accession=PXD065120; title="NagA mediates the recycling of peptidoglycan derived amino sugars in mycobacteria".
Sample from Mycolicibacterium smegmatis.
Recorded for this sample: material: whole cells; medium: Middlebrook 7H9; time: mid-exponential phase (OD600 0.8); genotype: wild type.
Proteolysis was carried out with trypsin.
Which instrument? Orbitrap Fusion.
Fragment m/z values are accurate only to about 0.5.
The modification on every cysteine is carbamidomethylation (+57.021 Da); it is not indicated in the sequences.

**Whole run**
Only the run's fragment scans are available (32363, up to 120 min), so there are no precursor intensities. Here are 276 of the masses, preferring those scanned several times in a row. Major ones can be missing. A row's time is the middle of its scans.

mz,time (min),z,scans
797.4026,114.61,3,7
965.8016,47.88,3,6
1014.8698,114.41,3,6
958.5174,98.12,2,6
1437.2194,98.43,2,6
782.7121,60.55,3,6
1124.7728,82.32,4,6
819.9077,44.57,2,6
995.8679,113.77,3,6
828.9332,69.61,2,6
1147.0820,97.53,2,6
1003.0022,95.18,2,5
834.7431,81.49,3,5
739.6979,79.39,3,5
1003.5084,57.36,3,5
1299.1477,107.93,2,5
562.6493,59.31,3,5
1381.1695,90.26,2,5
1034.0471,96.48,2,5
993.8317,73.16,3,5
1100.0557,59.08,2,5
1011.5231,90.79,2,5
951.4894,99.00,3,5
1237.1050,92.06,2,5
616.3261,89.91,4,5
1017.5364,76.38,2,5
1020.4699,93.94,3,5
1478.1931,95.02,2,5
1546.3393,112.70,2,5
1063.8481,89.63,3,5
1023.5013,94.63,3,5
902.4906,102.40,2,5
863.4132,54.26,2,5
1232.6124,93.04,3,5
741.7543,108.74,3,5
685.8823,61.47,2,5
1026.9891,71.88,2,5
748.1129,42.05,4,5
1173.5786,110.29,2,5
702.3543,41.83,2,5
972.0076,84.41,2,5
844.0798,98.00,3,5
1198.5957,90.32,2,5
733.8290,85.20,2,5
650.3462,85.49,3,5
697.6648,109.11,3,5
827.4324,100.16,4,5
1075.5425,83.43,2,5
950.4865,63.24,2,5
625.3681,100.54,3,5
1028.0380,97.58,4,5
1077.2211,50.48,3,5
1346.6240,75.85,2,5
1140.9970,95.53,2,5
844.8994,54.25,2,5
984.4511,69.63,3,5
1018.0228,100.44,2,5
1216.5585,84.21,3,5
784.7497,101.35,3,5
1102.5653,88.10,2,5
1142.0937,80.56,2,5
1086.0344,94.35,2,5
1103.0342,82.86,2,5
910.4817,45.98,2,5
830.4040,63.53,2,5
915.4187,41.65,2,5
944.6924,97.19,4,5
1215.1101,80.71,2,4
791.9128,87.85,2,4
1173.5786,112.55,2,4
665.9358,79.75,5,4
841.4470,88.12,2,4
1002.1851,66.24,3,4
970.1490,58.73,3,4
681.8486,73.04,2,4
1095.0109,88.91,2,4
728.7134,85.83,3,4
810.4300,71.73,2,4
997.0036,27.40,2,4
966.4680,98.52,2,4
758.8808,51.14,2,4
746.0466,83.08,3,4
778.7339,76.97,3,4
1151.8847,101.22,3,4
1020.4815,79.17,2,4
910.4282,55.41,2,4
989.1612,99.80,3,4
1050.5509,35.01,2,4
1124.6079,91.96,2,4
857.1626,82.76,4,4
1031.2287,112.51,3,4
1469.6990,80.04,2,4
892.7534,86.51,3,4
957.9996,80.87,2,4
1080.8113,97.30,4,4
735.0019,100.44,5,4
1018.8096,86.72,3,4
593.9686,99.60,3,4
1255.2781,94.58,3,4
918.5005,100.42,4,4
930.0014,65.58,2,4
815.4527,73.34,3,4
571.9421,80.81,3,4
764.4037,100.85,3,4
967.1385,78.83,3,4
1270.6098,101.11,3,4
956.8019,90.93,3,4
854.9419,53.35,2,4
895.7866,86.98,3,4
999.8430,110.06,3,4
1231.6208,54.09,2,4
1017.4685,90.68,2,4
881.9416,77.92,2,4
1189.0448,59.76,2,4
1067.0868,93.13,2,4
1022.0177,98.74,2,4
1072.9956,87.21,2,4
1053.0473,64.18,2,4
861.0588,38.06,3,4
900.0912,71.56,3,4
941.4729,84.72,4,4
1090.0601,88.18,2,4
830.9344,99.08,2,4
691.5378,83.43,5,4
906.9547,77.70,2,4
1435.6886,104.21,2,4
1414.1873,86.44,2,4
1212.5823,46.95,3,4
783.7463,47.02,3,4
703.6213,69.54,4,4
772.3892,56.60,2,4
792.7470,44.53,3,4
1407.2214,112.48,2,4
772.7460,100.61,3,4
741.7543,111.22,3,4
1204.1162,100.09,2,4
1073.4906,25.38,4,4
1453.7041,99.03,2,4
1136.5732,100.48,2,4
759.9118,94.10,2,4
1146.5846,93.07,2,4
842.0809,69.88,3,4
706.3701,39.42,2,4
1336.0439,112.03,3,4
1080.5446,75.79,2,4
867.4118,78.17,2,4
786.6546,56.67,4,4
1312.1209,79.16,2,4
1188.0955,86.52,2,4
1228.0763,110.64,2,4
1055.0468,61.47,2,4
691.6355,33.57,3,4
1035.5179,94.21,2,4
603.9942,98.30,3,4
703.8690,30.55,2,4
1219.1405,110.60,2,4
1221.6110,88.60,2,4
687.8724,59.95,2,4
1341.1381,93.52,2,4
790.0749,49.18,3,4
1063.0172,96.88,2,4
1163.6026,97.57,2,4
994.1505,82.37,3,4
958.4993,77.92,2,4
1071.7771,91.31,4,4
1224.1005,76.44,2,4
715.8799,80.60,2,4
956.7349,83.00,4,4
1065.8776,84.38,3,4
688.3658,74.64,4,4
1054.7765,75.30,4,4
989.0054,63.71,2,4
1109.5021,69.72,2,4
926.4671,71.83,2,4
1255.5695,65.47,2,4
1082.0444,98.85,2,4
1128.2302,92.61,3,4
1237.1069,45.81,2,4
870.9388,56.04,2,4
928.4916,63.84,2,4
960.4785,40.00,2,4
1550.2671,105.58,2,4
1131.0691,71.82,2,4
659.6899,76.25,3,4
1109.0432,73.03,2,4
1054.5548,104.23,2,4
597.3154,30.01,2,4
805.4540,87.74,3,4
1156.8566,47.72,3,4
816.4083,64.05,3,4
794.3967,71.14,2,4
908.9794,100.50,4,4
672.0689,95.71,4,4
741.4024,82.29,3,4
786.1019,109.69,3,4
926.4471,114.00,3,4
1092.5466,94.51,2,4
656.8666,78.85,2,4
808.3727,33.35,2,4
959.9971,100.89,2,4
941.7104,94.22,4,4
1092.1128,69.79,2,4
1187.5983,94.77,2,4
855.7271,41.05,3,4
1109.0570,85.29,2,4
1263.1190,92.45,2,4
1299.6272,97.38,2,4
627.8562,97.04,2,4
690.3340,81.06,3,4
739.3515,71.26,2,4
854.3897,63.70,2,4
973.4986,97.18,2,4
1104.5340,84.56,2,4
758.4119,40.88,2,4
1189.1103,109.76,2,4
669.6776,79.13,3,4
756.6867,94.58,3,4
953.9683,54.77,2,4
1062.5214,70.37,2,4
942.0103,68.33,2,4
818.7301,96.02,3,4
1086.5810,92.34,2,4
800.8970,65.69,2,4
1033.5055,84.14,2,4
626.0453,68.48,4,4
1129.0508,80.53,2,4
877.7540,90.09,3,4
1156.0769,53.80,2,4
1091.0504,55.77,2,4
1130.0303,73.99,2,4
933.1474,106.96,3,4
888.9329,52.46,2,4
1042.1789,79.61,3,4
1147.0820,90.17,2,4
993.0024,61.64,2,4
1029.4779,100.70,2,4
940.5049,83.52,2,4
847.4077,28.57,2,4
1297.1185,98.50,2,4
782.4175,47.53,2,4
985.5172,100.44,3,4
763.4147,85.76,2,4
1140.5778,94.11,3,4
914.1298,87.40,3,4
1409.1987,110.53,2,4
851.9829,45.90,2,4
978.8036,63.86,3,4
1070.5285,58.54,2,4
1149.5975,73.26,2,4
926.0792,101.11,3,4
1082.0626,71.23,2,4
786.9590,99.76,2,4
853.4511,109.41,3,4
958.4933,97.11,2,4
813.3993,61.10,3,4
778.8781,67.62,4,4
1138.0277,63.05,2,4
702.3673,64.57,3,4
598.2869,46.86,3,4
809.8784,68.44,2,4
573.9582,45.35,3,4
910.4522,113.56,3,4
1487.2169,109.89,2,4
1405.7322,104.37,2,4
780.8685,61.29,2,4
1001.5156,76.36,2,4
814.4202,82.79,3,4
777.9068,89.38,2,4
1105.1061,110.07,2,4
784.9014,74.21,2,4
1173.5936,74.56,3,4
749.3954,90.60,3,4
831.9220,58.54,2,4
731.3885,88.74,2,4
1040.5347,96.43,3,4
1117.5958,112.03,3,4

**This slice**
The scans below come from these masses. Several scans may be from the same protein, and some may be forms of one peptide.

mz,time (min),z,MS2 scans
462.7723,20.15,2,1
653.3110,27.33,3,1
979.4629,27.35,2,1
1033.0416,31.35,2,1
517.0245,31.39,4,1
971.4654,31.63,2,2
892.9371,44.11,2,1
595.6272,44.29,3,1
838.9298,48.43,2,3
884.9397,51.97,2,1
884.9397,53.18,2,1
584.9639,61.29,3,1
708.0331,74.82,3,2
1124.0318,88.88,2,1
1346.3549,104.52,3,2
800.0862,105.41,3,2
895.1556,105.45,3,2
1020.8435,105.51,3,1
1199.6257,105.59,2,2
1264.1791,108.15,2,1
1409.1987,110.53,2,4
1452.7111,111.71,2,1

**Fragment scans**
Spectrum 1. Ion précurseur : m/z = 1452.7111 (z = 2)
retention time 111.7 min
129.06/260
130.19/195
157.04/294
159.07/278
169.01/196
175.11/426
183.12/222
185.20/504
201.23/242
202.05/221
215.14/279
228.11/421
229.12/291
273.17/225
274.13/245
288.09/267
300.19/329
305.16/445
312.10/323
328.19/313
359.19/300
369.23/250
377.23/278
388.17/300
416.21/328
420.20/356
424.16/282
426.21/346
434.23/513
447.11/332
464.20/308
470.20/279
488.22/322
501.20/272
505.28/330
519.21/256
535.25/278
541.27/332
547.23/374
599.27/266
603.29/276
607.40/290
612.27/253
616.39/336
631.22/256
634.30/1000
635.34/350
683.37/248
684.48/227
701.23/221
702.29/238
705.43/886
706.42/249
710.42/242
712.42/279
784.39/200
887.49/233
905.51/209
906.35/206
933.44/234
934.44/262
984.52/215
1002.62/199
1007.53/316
Marked peaks:
  305.16 y3
  434.23 y4
  547.23 y5
  634.30 y6
  705.43 y7
  905.51 y9
  710.42 y14++
  185.20 b2
  129.06 y1-H2O
  887.49 y9-H2O
  369.23 b4-NH3
  631.22 b6-NH3
  157.04 a2
  505.28 a5
  635.34 y6 13C
  706.42 y7 13C
Call: IASNFDVFDFELSGQDITSIASLETGK 0.90

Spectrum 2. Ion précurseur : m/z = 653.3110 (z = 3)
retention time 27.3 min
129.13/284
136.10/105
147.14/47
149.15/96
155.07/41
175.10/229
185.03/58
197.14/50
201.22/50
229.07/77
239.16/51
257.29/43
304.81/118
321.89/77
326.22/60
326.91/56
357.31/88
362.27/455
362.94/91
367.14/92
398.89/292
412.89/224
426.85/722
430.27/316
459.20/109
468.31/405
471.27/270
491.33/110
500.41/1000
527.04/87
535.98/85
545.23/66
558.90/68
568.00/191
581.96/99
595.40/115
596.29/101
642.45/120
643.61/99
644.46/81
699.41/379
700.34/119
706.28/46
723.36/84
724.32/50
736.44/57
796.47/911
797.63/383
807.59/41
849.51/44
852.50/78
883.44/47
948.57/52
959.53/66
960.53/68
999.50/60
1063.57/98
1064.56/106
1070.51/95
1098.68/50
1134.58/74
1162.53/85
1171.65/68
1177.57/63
Marked peaks:
  175.10 y1
  430.27 y4
  642.45 y6
  321.89 y6++
  699.41 y7
  796.47 y8
  398.89 y8++
  959.53 y9
  471.27 b5
  304.81 b6++
  723.36 b7
  362.27 b7++
  852.50 b8
  426.85 b8++
  999.50 b9
  500.41 b9++
  1162.53 b10
  581.96 b10++
  197.14 b2-NH3
  706.28 b7-NH3
  491.33 b9-H2O++
  883.44 b17-H2O++
  129.13 a1
  595.40 b17+++ or y17-H2O+++
  136.10 immonium Y
  700.34 y7 13C
  724.32 b7 13C
  797.63 y8 13C
Call: RGSVAHDEM[Oxidation]YPGPDGVVR 0.99

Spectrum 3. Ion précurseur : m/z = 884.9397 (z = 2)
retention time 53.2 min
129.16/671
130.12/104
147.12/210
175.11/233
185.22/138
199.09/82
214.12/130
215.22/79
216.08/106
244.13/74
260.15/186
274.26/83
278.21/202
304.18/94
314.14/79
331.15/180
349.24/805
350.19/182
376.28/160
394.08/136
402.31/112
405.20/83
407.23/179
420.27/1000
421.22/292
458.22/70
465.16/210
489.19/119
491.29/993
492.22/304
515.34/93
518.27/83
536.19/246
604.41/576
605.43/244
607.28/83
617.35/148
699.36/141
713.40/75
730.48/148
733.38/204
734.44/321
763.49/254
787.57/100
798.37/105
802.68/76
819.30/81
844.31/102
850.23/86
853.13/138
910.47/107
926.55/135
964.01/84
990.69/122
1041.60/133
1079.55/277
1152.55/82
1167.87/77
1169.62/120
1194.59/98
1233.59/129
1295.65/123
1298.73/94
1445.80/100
Marked peaks:
  175.11 y1
  274.26 y2
  331.15 y3
  402.31 y4
  515.34 y5
  763.49 y7
  990.69 y9
  1233.59 y11
  617.35 y11++
  260.15 b2
  407.23 b3
  536.19 b4
  314.14 y3-NH3
  518.27 b4-H2O
  1079.55 a9
Call: MKFEQDQVTM[Oxidation]LAGVR 0.90

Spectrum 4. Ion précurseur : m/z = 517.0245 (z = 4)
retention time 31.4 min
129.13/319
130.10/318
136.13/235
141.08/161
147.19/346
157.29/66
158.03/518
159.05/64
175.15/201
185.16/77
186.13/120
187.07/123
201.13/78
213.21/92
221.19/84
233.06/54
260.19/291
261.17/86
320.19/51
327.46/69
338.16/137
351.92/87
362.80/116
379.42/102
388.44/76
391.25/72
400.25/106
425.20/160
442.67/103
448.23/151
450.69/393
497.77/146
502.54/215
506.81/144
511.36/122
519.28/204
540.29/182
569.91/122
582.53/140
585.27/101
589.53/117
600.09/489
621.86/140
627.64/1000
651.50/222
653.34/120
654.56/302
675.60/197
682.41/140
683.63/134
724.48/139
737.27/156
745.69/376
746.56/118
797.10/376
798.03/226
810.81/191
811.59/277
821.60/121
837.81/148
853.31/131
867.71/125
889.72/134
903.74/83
Marked peaks:
  147.19 y1
  260.19 y2
  391.25 y3
  448.23 y4
  519.28 y5
  682.41 y6
  627.64 y17+++
  186.13 b2
  653.34 b6
  327.46 b6++
  502.54 b9++
  903.74 b17++
  129.13 y1-H2O
  158.03 a2
  136.13 immonium Y
Call: NAPLTRPRPGHADYAGMLK 0.99

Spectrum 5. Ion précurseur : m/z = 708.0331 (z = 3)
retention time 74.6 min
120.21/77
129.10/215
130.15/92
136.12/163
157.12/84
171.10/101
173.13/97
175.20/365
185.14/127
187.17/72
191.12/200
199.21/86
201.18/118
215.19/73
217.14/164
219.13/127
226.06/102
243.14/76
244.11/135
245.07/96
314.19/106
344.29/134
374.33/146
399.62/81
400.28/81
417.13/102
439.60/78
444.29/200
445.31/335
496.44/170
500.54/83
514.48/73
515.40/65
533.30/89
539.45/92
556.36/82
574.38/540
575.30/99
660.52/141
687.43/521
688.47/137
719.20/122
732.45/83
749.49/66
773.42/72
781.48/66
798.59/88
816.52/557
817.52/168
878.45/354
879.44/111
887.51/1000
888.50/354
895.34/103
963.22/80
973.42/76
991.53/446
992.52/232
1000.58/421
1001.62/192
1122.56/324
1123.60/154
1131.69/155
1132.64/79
Marked peaks:
  175.20 y1
  374.33 y3
  445.31 y4
  574.38 y5
  687.43 y6
  344.29 y6++
  816.52 y7
  887.51 y8
  1000.58 y9
  1131.69 y10
  895.34 y16++
  219.13 b2
  533.30 b5
  749.49 b7
  878.45 b8
  439.60 b8++
  991.53 b9
  496.44 b9++
  1122.56 b10
  157.12 y1-H2O
  556.36 y5-H2O
  798.59 y7-H2O
  201.18 b2-H2O
  732.45 b7-NH3
  973.42 b9-H2O
  191.12 a2
  444.29 b4-H2O or y8++
  120.21 immonium F
  575.30 y5 13C
  688.47 y6 13C
  817.52 y7 13C
  879.44 b8 13C
  888.50 y8 13C
  992.52 b9 13C
  1001.62 y9 13C
  1123.60 b10 13C
  1132.64 y10 13C
Call: AFDKASEELMIAEIEAAKR 0.99

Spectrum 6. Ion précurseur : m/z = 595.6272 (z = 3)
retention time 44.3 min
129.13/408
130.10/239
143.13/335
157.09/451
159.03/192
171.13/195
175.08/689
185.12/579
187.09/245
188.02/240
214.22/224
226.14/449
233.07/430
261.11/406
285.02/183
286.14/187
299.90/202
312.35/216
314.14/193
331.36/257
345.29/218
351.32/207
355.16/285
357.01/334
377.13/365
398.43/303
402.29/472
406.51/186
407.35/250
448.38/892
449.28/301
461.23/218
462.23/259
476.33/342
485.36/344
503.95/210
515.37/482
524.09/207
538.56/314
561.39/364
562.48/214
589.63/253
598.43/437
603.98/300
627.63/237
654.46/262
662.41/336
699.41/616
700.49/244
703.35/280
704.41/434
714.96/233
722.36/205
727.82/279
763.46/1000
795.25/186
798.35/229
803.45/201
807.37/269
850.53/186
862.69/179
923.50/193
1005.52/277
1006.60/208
Compared with scan 3, this peptide measures about 15.99 Da heavier. Recurring here: that scan's y1, y3, y4, y5 and y7.
Marked peaks:
  175.08 y1
  331.36 y3
  402.29 y4
  515.37 y5
  662.41 y6
  763.46 y7
  795.25 b6
  398.43 b6++
  923.50 b7
  462.23 b7++
  727.82 b12++
  1005.52 b8-NH3
  589.63 prec-H2O+++
  1006.60 b8-NH3 13C
Call: M[Oxidation]KFEQDQVTM[Oxidation]LAGVR 0.99

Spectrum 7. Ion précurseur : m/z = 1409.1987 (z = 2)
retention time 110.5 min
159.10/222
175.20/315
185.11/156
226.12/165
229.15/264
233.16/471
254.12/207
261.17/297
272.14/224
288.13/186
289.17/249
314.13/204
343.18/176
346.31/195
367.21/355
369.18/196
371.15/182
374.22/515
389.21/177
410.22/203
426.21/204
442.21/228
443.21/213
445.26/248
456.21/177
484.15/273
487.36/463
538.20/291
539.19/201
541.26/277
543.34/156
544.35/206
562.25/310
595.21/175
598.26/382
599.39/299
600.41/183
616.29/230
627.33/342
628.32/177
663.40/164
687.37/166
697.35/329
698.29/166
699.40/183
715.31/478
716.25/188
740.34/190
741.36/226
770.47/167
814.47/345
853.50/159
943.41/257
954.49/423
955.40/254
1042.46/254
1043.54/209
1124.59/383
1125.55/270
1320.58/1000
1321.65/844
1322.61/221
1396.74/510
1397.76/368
Marked peaks:
  175.20 y1
  289.17 y2
  562.25 y5
  663.40 y6
  954.49 y9
  1124.59 y11
  1320.58 y13
  288.13 b3
  389.21 b4
  616.29 b7
  715.31 b8
  814.47 b9
  943.41 b10
  1042.46 b11
  272.14 y2-NH3
  544.35 y5-H2O
  371.15 b4-H2O
  484.15 b5-H2O
  541.26 b6-H2O
  598.26 b7-H2O
  697.35 b8-H2O
  687.37 a8
  698.29 b8-H2O 13C
  716.25 b8 13C
  955.40 y9 13C
  1043.54 b11 13C
  1125.55 y11 13C
  1321.65 y13 13C
Call: DGDTLGGVVEVVADGLPVGLGSFTSGENR 0.99

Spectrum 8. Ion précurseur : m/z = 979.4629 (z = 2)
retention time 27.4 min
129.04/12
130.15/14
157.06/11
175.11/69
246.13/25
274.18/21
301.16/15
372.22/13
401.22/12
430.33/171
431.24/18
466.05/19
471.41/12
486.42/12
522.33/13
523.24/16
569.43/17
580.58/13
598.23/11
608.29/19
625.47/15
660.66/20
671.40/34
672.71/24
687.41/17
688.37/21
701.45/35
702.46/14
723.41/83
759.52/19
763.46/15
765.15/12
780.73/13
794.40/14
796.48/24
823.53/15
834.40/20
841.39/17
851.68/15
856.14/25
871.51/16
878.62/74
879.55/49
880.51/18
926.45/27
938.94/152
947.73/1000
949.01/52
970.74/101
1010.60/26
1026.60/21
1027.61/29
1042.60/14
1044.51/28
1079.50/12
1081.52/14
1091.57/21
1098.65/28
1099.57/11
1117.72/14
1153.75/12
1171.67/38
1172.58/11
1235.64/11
Same neutral mass as scan 2, in a different charge state and at about the same time. Recurring here: that scan's b7, y1, y4 and y8.
Marked peaks:
  175.11 y1
  274.18 y2
  430.33 y4
  796.48 y8
  723.41 b7
  834.40 b8-H2O
  970.74 prec-H2O++
  431.24 y4 13C
Call: RGSVAHDEM[Oxidation]YPGPDGVVR 0.90

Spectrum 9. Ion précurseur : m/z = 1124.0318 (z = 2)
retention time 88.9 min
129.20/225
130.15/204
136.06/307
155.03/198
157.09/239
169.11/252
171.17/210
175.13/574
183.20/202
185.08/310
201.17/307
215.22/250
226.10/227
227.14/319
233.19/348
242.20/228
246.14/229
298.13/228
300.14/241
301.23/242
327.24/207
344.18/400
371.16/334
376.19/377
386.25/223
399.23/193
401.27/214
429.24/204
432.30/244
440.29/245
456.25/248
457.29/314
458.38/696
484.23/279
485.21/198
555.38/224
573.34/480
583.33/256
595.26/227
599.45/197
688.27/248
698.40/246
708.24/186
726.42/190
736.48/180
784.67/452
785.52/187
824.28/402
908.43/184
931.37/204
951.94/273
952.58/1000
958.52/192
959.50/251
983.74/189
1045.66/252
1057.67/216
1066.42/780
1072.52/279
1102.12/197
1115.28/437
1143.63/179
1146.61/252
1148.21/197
Marked peaks:
  175.13 y1
  371.16 y3
  458.38 y4
  573.34 y5
  688.27 y6
  959.50 y9
  1072.52 y10
  824.28 y15++
  376.19 b3
  698.40 b7
  157.09 y1-H2O
  440.29 y4-H2O
  583.33 b6-H2O
  233.19 a2
  1115.28 prec-H2O++
  136.06 immonium Y
Call: PYDGPAPQFSDLSAIDDSPVR 0.99

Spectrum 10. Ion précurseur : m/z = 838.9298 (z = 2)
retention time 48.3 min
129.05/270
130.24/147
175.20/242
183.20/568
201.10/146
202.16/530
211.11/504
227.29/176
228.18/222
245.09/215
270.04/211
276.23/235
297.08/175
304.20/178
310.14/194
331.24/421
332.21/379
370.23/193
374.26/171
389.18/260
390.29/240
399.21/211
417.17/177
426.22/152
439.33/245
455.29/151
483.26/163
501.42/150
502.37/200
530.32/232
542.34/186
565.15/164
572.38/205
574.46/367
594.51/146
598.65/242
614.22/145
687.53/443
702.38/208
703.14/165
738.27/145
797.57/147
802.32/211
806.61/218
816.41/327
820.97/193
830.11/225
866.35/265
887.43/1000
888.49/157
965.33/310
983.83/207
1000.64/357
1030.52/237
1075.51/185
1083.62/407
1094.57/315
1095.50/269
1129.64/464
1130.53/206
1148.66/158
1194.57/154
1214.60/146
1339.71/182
Against scan 5, the neutral mass is about 445.23 Da lighter. The peaks in common include that scan's y1, y3, y5, y6, y7, y8 and y9.
Marked peaks:
  175.20 y1
  374.26 y3
  574.46 y5
  687.53 y6
  816.41 y7
  887.43 y8
  1000.64 y9
  417.17 b4
  530.32 b5
  270.04 b3-H2O
  399.21 b4-H2O
  1214.60 b11-H2O
  389.18 a4
  502.37 a5
  830.11 prec-H2O++
  888.49 y8 13C
Call: ASEELM[Oxidation]IAEIEAAKR 0.99

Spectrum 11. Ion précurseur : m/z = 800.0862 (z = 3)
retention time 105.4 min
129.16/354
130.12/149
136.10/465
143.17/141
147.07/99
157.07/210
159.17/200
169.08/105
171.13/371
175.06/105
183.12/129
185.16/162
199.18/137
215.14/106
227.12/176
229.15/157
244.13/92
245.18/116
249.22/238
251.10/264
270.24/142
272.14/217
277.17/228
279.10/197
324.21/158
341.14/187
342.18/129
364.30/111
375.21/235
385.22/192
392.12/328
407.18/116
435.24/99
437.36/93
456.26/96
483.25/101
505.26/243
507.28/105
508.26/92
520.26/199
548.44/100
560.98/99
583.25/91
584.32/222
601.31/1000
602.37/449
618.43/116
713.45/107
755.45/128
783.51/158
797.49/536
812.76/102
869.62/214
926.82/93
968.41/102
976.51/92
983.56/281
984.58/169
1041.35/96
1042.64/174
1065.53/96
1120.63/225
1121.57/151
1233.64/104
Marked peaks:
  147.07 y1
  375.21 y3
  601.31 y5
  797.49 y7
  983.56 y8
  1120.63 y9
  560.98 y9++
  1233.64 y10
  755.45 y12++
  869.62 y14++
  1065.53 y17++
  171.13 b2
  270.24 b3
  385.22 b4
  548.44 b5
  129.16 y1-H2O
  244.13 y2-NH3
  584.32 y5-NH3
  143.17 a2
  520.26 a5
  583.25 y5-H2O or b10++
  136.10 immonium Y
  159.17 immonium W
  602.37 y5 13C
  984.58 y8 13C
  1121.57 y9 13C
Call: LGVDYLDLYLIHWPVPENNK 0.99

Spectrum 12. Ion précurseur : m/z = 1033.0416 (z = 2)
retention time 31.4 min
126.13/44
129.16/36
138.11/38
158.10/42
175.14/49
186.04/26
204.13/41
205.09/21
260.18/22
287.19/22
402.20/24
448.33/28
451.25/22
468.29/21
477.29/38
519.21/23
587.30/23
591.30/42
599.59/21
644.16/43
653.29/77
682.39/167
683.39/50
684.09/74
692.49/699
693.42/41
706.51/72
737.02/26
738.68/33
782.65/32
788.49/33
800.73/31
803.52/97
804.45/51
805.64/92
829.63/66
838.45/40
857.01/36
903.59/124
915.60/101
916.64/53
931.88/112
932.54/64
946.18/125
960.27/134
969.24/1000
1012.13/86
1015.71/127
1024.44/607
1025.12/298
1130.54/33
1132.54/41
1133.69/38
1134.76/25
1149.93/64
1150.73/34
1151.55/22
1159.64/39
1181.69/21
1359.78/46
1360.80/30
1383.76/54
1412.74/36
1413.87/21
Same neutral mass as scan 4, in a different charge state and at about the same time. The peaks in common include scan 4's b2, b6, b17++, y2, y4, y5 and y6.
Marked peaks:
  260.18 y2
  448.33 y4
  519.21 y5
  682.39 y6
  1159.64 y11
  1412.74 y13
  186.04 b2
  653.29 b6
  1383.76 b13
  692.49 b13++
  903.59 b17++
  960.27 b18++
  129.16 y1-H2O
  158.10 a2
  1024.44 prec-H2O++
  683.39 y6 13C
  1413.87 y13 13C
Call: NAPLTRPRPGHADYAGMLK 0.99

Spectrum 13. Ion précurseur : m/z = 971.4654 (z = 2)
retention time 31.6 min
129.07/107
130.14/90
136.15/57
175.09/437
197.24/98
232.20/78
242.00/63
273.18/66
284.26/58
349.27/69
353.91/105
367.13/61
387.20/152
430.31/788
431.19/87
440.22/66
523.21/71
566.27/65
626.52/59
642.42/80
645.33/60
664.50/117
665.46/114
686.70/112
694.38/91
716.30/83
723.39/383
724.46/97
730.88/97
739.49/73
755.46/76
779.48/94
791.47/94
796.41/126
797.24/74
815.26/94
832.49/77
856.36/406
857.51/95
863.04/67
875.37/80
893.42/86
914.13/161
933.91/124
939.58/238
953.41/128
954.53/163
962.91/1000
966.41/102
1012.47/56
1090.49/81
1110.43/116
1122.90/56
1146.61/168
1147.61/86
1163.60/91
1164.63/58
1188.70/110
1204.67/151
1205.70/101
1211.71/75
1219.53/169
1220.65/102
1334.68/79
Relative to scan 2, the neutral mass is about 15.99 Da lighter. The peaks in common include scan 2's b7, y1, y4, y6 and y8. Moved by the same mass: scan 2's b10 to 1146.61.
Marked peaks:
  175.09 y1
  430.31 y4
  642.42 y6
  796.41 y8
  1090.49 y10
  1219.53 y11
  1334.68 y12
  893.42 y17++
  723.39 b7
  1146.61 b10
  779.48 y8-NH3
  197.24 b2-NH3
  284.26 b3-NH3
  966.41 b9-NH3
  129.07 a1
  273.18 a3
  136.15 immonium Y
  431.19 y4 13C
  724.46 b7 13C
  797.24 y8 13C
  1147.61 b10 13C
  1220.65 y11 13C
Call: RGSVAHDEMYPGPDGVVR 0.90

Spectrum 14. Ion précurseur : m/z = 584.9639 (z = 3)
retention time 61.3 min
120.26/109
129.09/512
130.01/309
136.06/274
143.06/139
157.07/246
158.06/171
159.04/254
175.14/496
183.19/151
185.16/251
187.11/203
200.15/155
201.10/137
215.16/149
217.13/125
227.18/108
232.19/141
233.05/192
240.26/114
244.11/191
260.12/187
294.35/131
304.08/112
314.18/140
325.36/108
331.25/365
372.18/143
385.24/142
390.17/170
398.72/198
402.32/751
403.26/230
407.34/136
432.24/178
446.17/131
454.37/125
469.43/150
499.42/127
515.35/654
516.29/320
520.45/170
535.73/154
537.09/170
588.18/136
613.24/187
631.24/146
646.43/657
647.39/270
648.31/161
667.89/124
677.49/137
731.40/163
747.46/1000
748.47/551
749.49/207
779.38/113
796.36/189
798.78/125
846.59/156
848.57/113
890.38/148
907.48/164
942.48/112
Compared with scan 3, this peptide measures about 15.99 Da lighter. Recurring here: scan 3's b2, b3, y1, y3, y4 and y5.
Marked peaks:
  175.14 y1
  331.25 y3
  402.32 y4
  515.35 y5
  646.43 y6
  846.59 y8
  260.12 b2
  407.34 b3
  779.38 b6
  907.48 b7
  454.37 b7++
  314.18 y3-NH3
  385.24 y4-NH3
  731.40 b13-H2O++
  232.19 a2
  390.17 b6++ or b3-NH3
  747.46 y7 or y13++
  120.26 immonium F
  403.26 y4 13C
  647.39 y6 13C
Call: MKFEQDQVTMLAGVR 0.99

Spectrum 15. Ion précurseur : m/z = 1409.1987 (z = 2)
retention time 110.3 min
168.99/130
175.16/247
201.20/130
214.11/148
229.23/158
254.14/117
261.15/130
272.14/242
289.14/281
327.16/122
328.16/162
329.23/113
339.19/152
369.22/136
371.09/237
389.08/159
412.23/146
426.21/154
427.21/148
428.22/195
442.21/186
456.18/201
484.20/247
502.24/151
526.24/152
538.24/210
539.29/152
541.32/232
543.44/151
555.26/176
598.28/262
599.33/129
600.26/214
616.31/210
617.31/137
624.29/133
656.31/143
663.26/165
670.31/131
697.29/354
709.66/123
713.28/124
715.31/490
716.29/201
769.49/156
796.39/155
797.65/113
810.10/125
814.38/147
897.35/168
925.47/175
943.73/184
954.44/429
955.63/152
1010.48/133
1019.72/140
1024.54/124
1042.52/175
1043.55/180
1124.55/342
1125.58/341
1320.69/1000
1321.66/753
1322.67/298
The same precursor as scan 7 and at about the same time. Shared peaks include scan 7's b9, b11, y1, y2, y6, y9, y11 and y13.
Marked peaks:
  175.16 y1
  289.14 y2
  663.26 y6
  897.35 y8
  954.44 y9
  1124.55 y11
  1320.69 y13
  389.08 b4
  502.24 b5
  616.31 b7
  715.31 b8
  814.38 b9
  1042.52 b11
  272.14 y2-NH3
  371.09 b4-H2O
  484.20 b5-H2O
  541.32 b6-H2O
  598.28 b7-H2O
  697.29 b8-H2O
  796.39 b9-H2O
  925.47 b10-H2O
  1024.54 b11-H2O
  599.33 b7-H2O 13C
  716.29 b8 13C
  955.63 y9 13C
  1321.66 y13 13C
Call: DGDTLGGVVEVVADGLPVGLGSFTSGENR 0.99

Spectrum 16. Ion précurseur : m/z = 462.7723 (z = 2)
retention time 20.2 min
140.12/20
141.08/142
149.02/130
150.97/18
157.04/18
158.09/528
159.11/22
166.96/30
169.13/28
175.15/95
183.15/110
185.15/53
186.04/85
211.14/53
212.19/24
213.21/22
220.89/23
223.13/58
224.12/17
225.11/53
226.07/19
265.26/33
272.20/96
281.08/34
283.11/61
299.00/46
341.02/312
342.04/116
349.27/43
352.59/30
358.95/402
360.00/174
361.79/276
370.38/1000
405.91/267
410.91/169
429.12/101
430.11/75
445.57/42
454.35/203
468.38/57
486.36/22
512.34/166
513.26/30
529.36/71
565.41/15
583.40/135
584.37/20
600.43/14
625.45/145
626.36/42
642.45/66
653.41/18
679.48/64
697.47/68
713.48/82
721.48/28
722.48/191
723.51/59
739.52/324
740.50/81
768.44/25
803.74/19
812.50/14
Compared with scan 12, this peptide measures about 1140.54 Da lighter. Shared peaks include that scan's b2 and b6. Shifted by that mass: that scan's y13 to 272.20 (y2 here).
Marked peaks:
  175.15 y1
  272.20 y2
  529.36 y4
  642.45 y5
  739.52 y6
  370.38 y6++
  405.91 y7++
  186.04 b2
  283.11 b3
  653.41 b6
  512.34 y4-NH3
  721.48 y6-H2O
  169.13 b2-NH3
  158.09 a2
  625.45 y5-NH3 or a6
  722.48 y6-NH3 or a7
  513.26 y4-NH3 13C
  740.50 y6 13C
Call: NAPLTRPR 0.99

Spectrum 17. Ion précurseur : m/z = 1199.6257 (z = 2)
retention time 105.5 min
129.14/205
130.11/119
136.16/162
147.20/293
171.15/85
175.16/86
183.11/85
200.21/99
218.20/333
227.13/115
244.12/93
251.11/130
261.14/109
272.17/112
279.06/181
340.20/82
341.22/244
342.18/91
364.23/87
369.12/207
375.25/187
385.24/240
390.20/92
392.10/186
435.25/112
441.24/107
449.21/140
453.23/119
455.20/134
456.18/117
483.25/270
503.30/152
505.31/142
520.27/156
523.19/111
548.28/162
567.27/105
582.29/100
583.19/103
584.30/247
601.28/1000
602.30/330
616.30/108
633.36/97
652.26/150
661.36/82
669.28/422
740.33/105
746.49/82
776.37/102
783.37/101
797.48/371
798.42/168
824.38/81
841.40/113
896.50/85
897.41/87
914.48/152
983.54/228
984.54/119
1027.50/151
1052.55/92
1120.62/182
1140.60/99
Same neutral mass as scan 11, at another charge and at about the same time. Shared peaks include that scan's b4, b5, y1, y3, y5, y7, y8 and y9.
Marked peaks:
  147.20 y1
  261.14 y2
  375.25 y3
  601.28 y5
  797.48 y7
  983.54 y8
  1120.62 y9
  171.15 b2
  385.24 b4
  548.28 b5
  661.36 b6
  776.37 b7
  1052.55 b9
  129.14 y1-H2O
  584.30 y5-NH3
  520.27 a5
  633.36 a6
  136.16 immonium Y
  602.30 y5 13C
  798.42 y7 13C
  984.54 y8 13C
Call: LGVDYLDLYLIHWPVPENNK 0.99

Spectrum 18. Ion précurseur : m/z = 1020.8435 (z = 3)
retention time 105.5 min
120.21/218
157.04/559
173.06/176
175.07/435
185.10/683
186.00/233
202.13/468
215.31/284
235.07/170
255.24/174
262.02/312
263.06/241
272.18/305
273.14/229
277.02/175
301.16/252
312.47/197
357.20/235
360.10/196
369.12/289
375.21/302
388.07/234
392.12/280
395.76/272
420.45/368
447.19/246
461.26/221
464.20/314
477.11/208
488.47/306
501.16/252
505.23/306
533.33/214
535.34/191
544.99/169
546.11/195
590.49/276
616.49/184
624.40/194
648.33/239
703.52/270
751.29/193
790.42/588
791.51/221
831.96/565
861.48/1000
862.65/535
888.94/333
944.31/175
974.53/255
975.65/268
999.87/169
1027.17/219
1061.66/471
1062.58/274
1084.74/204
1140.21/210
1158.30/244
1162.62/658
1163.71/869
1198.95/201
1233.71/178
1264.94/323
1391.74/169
Compared with scan 1, the neutral mass is about 156.10 Da heavier. The peaks in common include that scan's b2. Moved by the same mass: scan 1's y3 to 461.26 (y4 here), y5 to 703.52 (y6 here), y6 to 790.42 (y7 here), y7 to 861.48 (y8 here), y9 to 1061.66 (y10 here).
Marked peaks:
  175.07 y1
  360.10 y3
  461.26 y4
  703.52 y6
  790.42 y7
  395.76 y7++
  861.48 y8
  974.53 y9
  1061.66 y10
  1162.62 y11
  831.96 y16++
  888.94 y17++
  1264.94 y23++
  185.10 b2
  272.18 b3
  533.33 b5
  648.33 b6
  369.12 b4-NH3
  157.04 a2 or y1-H2O
  505.23 b9++ or a5
  120.21 immonium F
  791.51 y7 13C
  862.65 y8 13C
  1062.58 y10 13C
Call: IASNFDVFDFELSGQDITSIASLETGKR 0.99

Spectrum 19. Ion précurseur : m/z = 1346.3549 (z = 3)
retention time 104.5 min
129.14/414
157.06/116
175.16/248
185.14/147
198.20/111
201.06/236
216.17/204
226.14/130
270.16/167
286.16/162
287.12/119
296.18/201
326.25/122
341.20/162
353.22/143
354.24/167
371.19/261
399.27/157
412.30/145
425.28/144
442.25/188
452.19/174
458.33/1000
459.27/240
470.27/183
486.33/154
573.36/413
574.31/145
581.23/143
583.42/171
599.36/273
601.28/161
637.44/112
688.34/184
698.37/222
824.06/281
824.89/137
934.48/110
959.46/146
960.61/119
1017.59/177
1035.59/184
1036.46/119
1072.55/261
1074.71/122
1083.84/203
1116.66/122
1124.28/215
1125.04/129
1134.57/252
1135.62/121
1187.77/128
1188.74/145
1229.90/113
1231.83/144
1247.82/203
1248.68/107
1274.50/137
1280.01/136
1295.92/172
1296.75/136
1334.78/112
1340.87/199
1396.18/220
Against scan 9, this peptide measures about 1789.99 Da heavier. The peaks in common include scan 9's y1, y4, y5, y6, y9, y10 and y15++.
Marked peaks:
  175.16 y1
  458.33 y4
  573.36 y5
  688.34 y6
  959.46 y9
  1072.55 y10
  1274.50 y12
  824.06 y15++
  1124.28 y21++
  1231.83 y23++
  1295.92 y25++
  1280.01 y37+++
  201.06 b2
  470.27 b5
  599.36 b6
  698.37 b7
  1035.59 b10
  1134.57 b11
  1247.82 b12
  1334.78 b13
  1083.84 b21++
  354.24 y3-NH3
  296.18 b3-H2O
  452.19 b5-H2O
  581.23 b6-H2O
  1116.66 b11-H2O
  1074.71 b21-H2O++
  286.16 a3
  442.25 a5
  353.22 b4-H2O or y3-H2O
  371.19 b4 or y3
  459.27 y4 13C
  574.31 y5 13C
  1036.46 b10 13C
  1135.62 b11 13C
  1248.68 b12 13C
Call: EALGVEVLSHVISIGASKPYDGPAPQFSDLSAIDDSPVR 0.98

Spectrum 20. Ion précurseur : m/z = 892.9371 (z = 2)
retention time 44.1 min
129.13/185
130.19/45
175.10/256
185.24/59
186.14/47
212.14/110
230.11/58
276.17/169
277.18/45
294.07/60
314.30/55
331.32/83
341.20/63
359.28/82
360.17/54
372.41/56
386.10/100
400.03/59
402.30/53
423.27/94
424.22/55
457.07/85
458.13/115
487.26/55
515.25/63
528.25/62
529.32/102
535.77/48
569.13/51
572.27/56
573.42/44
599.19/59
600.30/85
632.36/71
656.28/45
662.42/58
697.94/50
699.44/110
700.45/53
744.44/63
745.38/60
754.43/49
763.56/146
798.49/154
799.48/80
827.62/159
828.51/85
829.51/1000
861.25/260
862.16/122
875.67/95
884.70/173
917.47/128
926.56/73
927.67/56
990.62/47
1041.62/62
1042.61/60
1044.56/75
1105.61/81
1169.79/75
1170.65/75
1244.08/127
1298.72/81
Same neutral mass as scan 6, at another charge and at about the same time. Recurring here: that scan's y1, y3, y4, y5 and y7.
Marked peaks:
  175.10 y1
  331.32 y3
  402.30 y4
  515.25 y5
  763.56 y7
  990.62 y9
  1105.61 y10
  276.17 b2
  423.27 b3
  314.30 y3-NH3
Call: M[Oxidation]KFEQDQVTM[Oxidation]LAGVR 0.99

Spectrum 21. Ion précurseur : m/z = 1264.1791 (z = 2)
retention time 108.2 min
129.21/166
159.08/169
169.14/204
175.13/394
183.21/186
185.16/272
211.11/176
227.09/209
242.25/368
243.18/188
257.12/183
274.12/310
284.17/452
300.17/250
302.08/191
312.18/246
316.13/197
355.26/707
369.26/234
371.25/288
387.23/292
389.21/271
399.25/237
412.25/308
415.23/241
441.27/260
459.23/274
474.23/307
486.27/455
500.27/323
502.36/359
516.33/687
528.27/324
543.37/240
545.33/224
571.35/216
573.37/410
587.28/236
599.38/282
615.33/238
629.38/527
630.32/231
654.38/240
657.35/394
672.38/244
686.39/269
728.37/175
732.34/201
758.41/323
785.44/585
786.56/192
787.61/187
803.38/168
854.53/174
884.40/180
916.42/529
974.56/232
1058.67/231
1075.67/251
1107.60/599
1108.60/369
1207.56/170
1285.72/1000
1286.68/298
Marked peaks:
  459.23 y4
  516.33 y5
  629.38 y6
  758.41 y7
  974.56 y9
  1075.67 y10
  1285.72 y12
  185.16 b2
  284.17 b3
  355.26 b4
  486.27 b5
  599.38 b6
  728.37 b7
  785.44 b8
  916.42 b9
  242.25 y2-H2O
  371.25 y3-NH3
  441.27 y4-H2O
  571.35 a6
  630.32 y6 13C
  786.56 b8 13C
  1286.68 y12 13C
Call: ALVAMLEGMVAGVPITSEEIGAQLK 0.99

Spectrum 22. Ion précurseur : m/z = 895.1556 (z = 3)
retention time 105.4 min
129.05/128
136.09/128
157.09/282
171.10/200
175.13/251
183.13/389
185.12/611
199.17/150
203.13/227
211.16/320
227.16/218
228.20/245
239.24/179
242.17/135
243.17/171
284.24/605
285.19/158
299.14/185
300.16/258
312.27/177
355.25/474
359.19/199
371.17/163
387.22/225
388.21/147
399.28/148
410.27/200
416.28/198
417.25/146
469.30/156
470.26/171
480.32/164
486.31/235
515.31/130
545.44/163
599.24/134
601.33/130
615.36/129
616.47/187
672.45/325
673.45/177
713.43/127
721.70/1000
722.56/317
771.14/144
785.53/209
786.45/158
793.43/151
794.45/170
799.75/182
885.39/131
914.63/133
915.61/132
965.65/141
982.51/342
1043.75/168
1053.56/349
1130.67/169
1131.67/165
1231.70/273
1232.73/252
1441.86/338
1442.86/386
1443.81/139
Compared with scan 21, this peptide measures about 156.10 Da heavier. Recurring here: that scan's b2, b3, b4 and b5. Shifted by that mass: scan 21's y4 to 615.36 (y5 here), y5 to 672.45 (y6 here), y6 to 785.53 (y7 here), y7 to 914.63 (y8 here), y9 to 1130.67 (y10 here).
Marked peaks:
  175.13 y1
  416.28 y3
  615.36 y5
  672.45 y6
  785.53 y7
  914.63 y8
  1130.67 y10
  1231.70 y11
  616.47 y11++
  1441.86 y13
  721.70 y13++
  771.14 y14++
  799.75 y15++
  185.12 b2
  284.24 b3
  355.25 b4
  486.31 b5
  885.39 b18++
  399.28 y3-NH3
  157.09 a2 or y1-H2O
  673.45 y6 13C
  1232.73 y11 13C
Call: ALVAMLEGMVAGVPITSEEIGAQLKR 0.99

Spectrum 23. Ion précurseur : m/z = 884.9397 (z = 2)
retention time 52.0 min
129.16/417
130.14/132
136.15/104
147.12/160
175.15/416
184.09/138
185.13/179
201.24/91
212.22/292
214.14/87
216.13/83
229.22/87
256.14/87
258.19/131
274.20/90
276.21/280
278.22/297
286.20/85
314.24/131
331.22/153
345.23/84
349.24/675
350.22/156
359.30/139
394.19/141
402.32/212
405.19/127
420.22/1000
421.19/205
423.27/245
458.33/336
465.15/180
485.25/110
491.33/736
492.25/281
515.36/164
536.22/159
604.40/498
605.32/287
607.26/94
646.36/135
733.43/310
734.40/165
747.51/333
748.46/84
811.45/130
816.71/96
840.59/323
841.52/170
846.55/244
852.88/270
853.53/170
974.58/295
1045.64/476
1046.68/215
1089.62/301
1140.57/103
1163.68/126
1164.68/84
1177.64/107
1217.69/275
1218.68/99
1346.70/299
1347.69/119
The same precursor as scan 3. A modification may sit on another residue here, which would move the fragments between the two sites. Shared peaks include scan 3's y1, y2, y3, y4 and y5.
Marked peaks:
  175.15 y1
  274.20 y2
  331.22 y3
  402.32 y4
  515.36 y5
  646.36 y6
  747.51 y7
  846.55 y8
  974.58 y9
  1089.62 y10
  1217.69 y11
  1346.70 y12
  811.45 y14++
  276.21 b2
  423.27 b3
  256.14 y2-H2O
  314.24 y3-NH3
  258.19 b2-H2O
  405.19 b3-H2O
  748.46 y7 13C
  1218.68 y11 13C
  1347.69 y12 13C
Call: M[Oxidation]KFEQDQVTMLAGVR 0.99

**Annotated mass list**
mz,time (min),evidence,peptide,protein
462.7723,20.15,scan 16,NAPLTRPR,aroC
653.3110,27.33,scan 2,RGSVAHDEM[Oxidation]YPGPDGVVR,aroC
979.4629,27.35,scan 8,RGSVAHDEM[Oxidation]YPGPDGVVR,aroC
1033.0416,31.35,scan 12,NAPLTRPRPGHADYAGMLK,aroC
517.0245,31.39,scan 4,NAPLTRPRPGHADYAGMLK,aroC
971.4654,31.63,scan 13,RGSVAHDEMYPGPDGVVR,aroC
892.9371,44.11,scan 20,M[Oxidation]KFEQDQVTM[Oxidation]LAGVR,aroC
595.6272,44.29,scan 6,M[Oxidation]KFEQDQVTM[Oxidation]LAGVR,aroC
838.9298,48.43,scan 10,ASEELM[Oxidation]IAEIEAAKR,aroC
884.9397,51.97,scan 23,M[Oxidation]KFEQDQVTMLAGVR,aroC
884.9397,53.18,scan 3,MKFEQDQVTM[Oxidation]LAGVR,aroC
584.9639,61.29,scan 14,MKFEQDQVTMLAGVR,aroC
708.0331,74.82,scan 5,AFDKASEELMIAEIEAAKR,aroC
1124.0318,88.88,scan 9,PYDGPAPQFSDLSAIDDSPVR,aroC
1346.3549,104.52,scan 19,EALGVEVLSHVISIGASKPYDGPAPQFSDLSAIDDSPVR,aroC
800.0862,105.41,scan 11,LGVDYLDLYLIHWPVPENNK,MSMEG_2408
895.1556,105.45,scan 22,ALVAMLEGMVAGVPITSEEIGAQLKR,aroC
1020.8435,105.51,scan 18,IASNFDVFDFELSGQDITSIASLETGKR,MSMEG_2408
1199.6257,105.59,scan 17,LGVDYLDLYLIHWPVPENNK,MSMEG_2408
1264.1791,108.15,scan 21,ALVAMLEGMVAGVPITSEEIGAQLK,aroC
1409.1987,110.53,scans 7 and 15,DGDTLGGVVEVVADGLPVGLGSFTSGENR,aroC
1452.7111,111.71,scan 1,IASNFDVFDFELSGQDITSIASLETGK,MSMEG_2408

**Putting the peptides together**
- Scans 1, 11, 17 and 18: 3 peptides of Aldo-keto reductase MSMEG_2408/MSMEI_2347 (MSMEG_2408, A0QV10). These scans cover residues 96-115 and 236-263 of its 275 residues.
- Scans 2, 3, 4, 5, 6, 7, 8, 9, 10, 12, 13, 14, 15, 16, 19, 20, 21, 22 and 23: 11 peptides of Chorismate synthase (aroC, A0QWQ9). These scans cover residues 14-39, 50-64, 104-122, 156-242 and 272-289 of its 399 residues.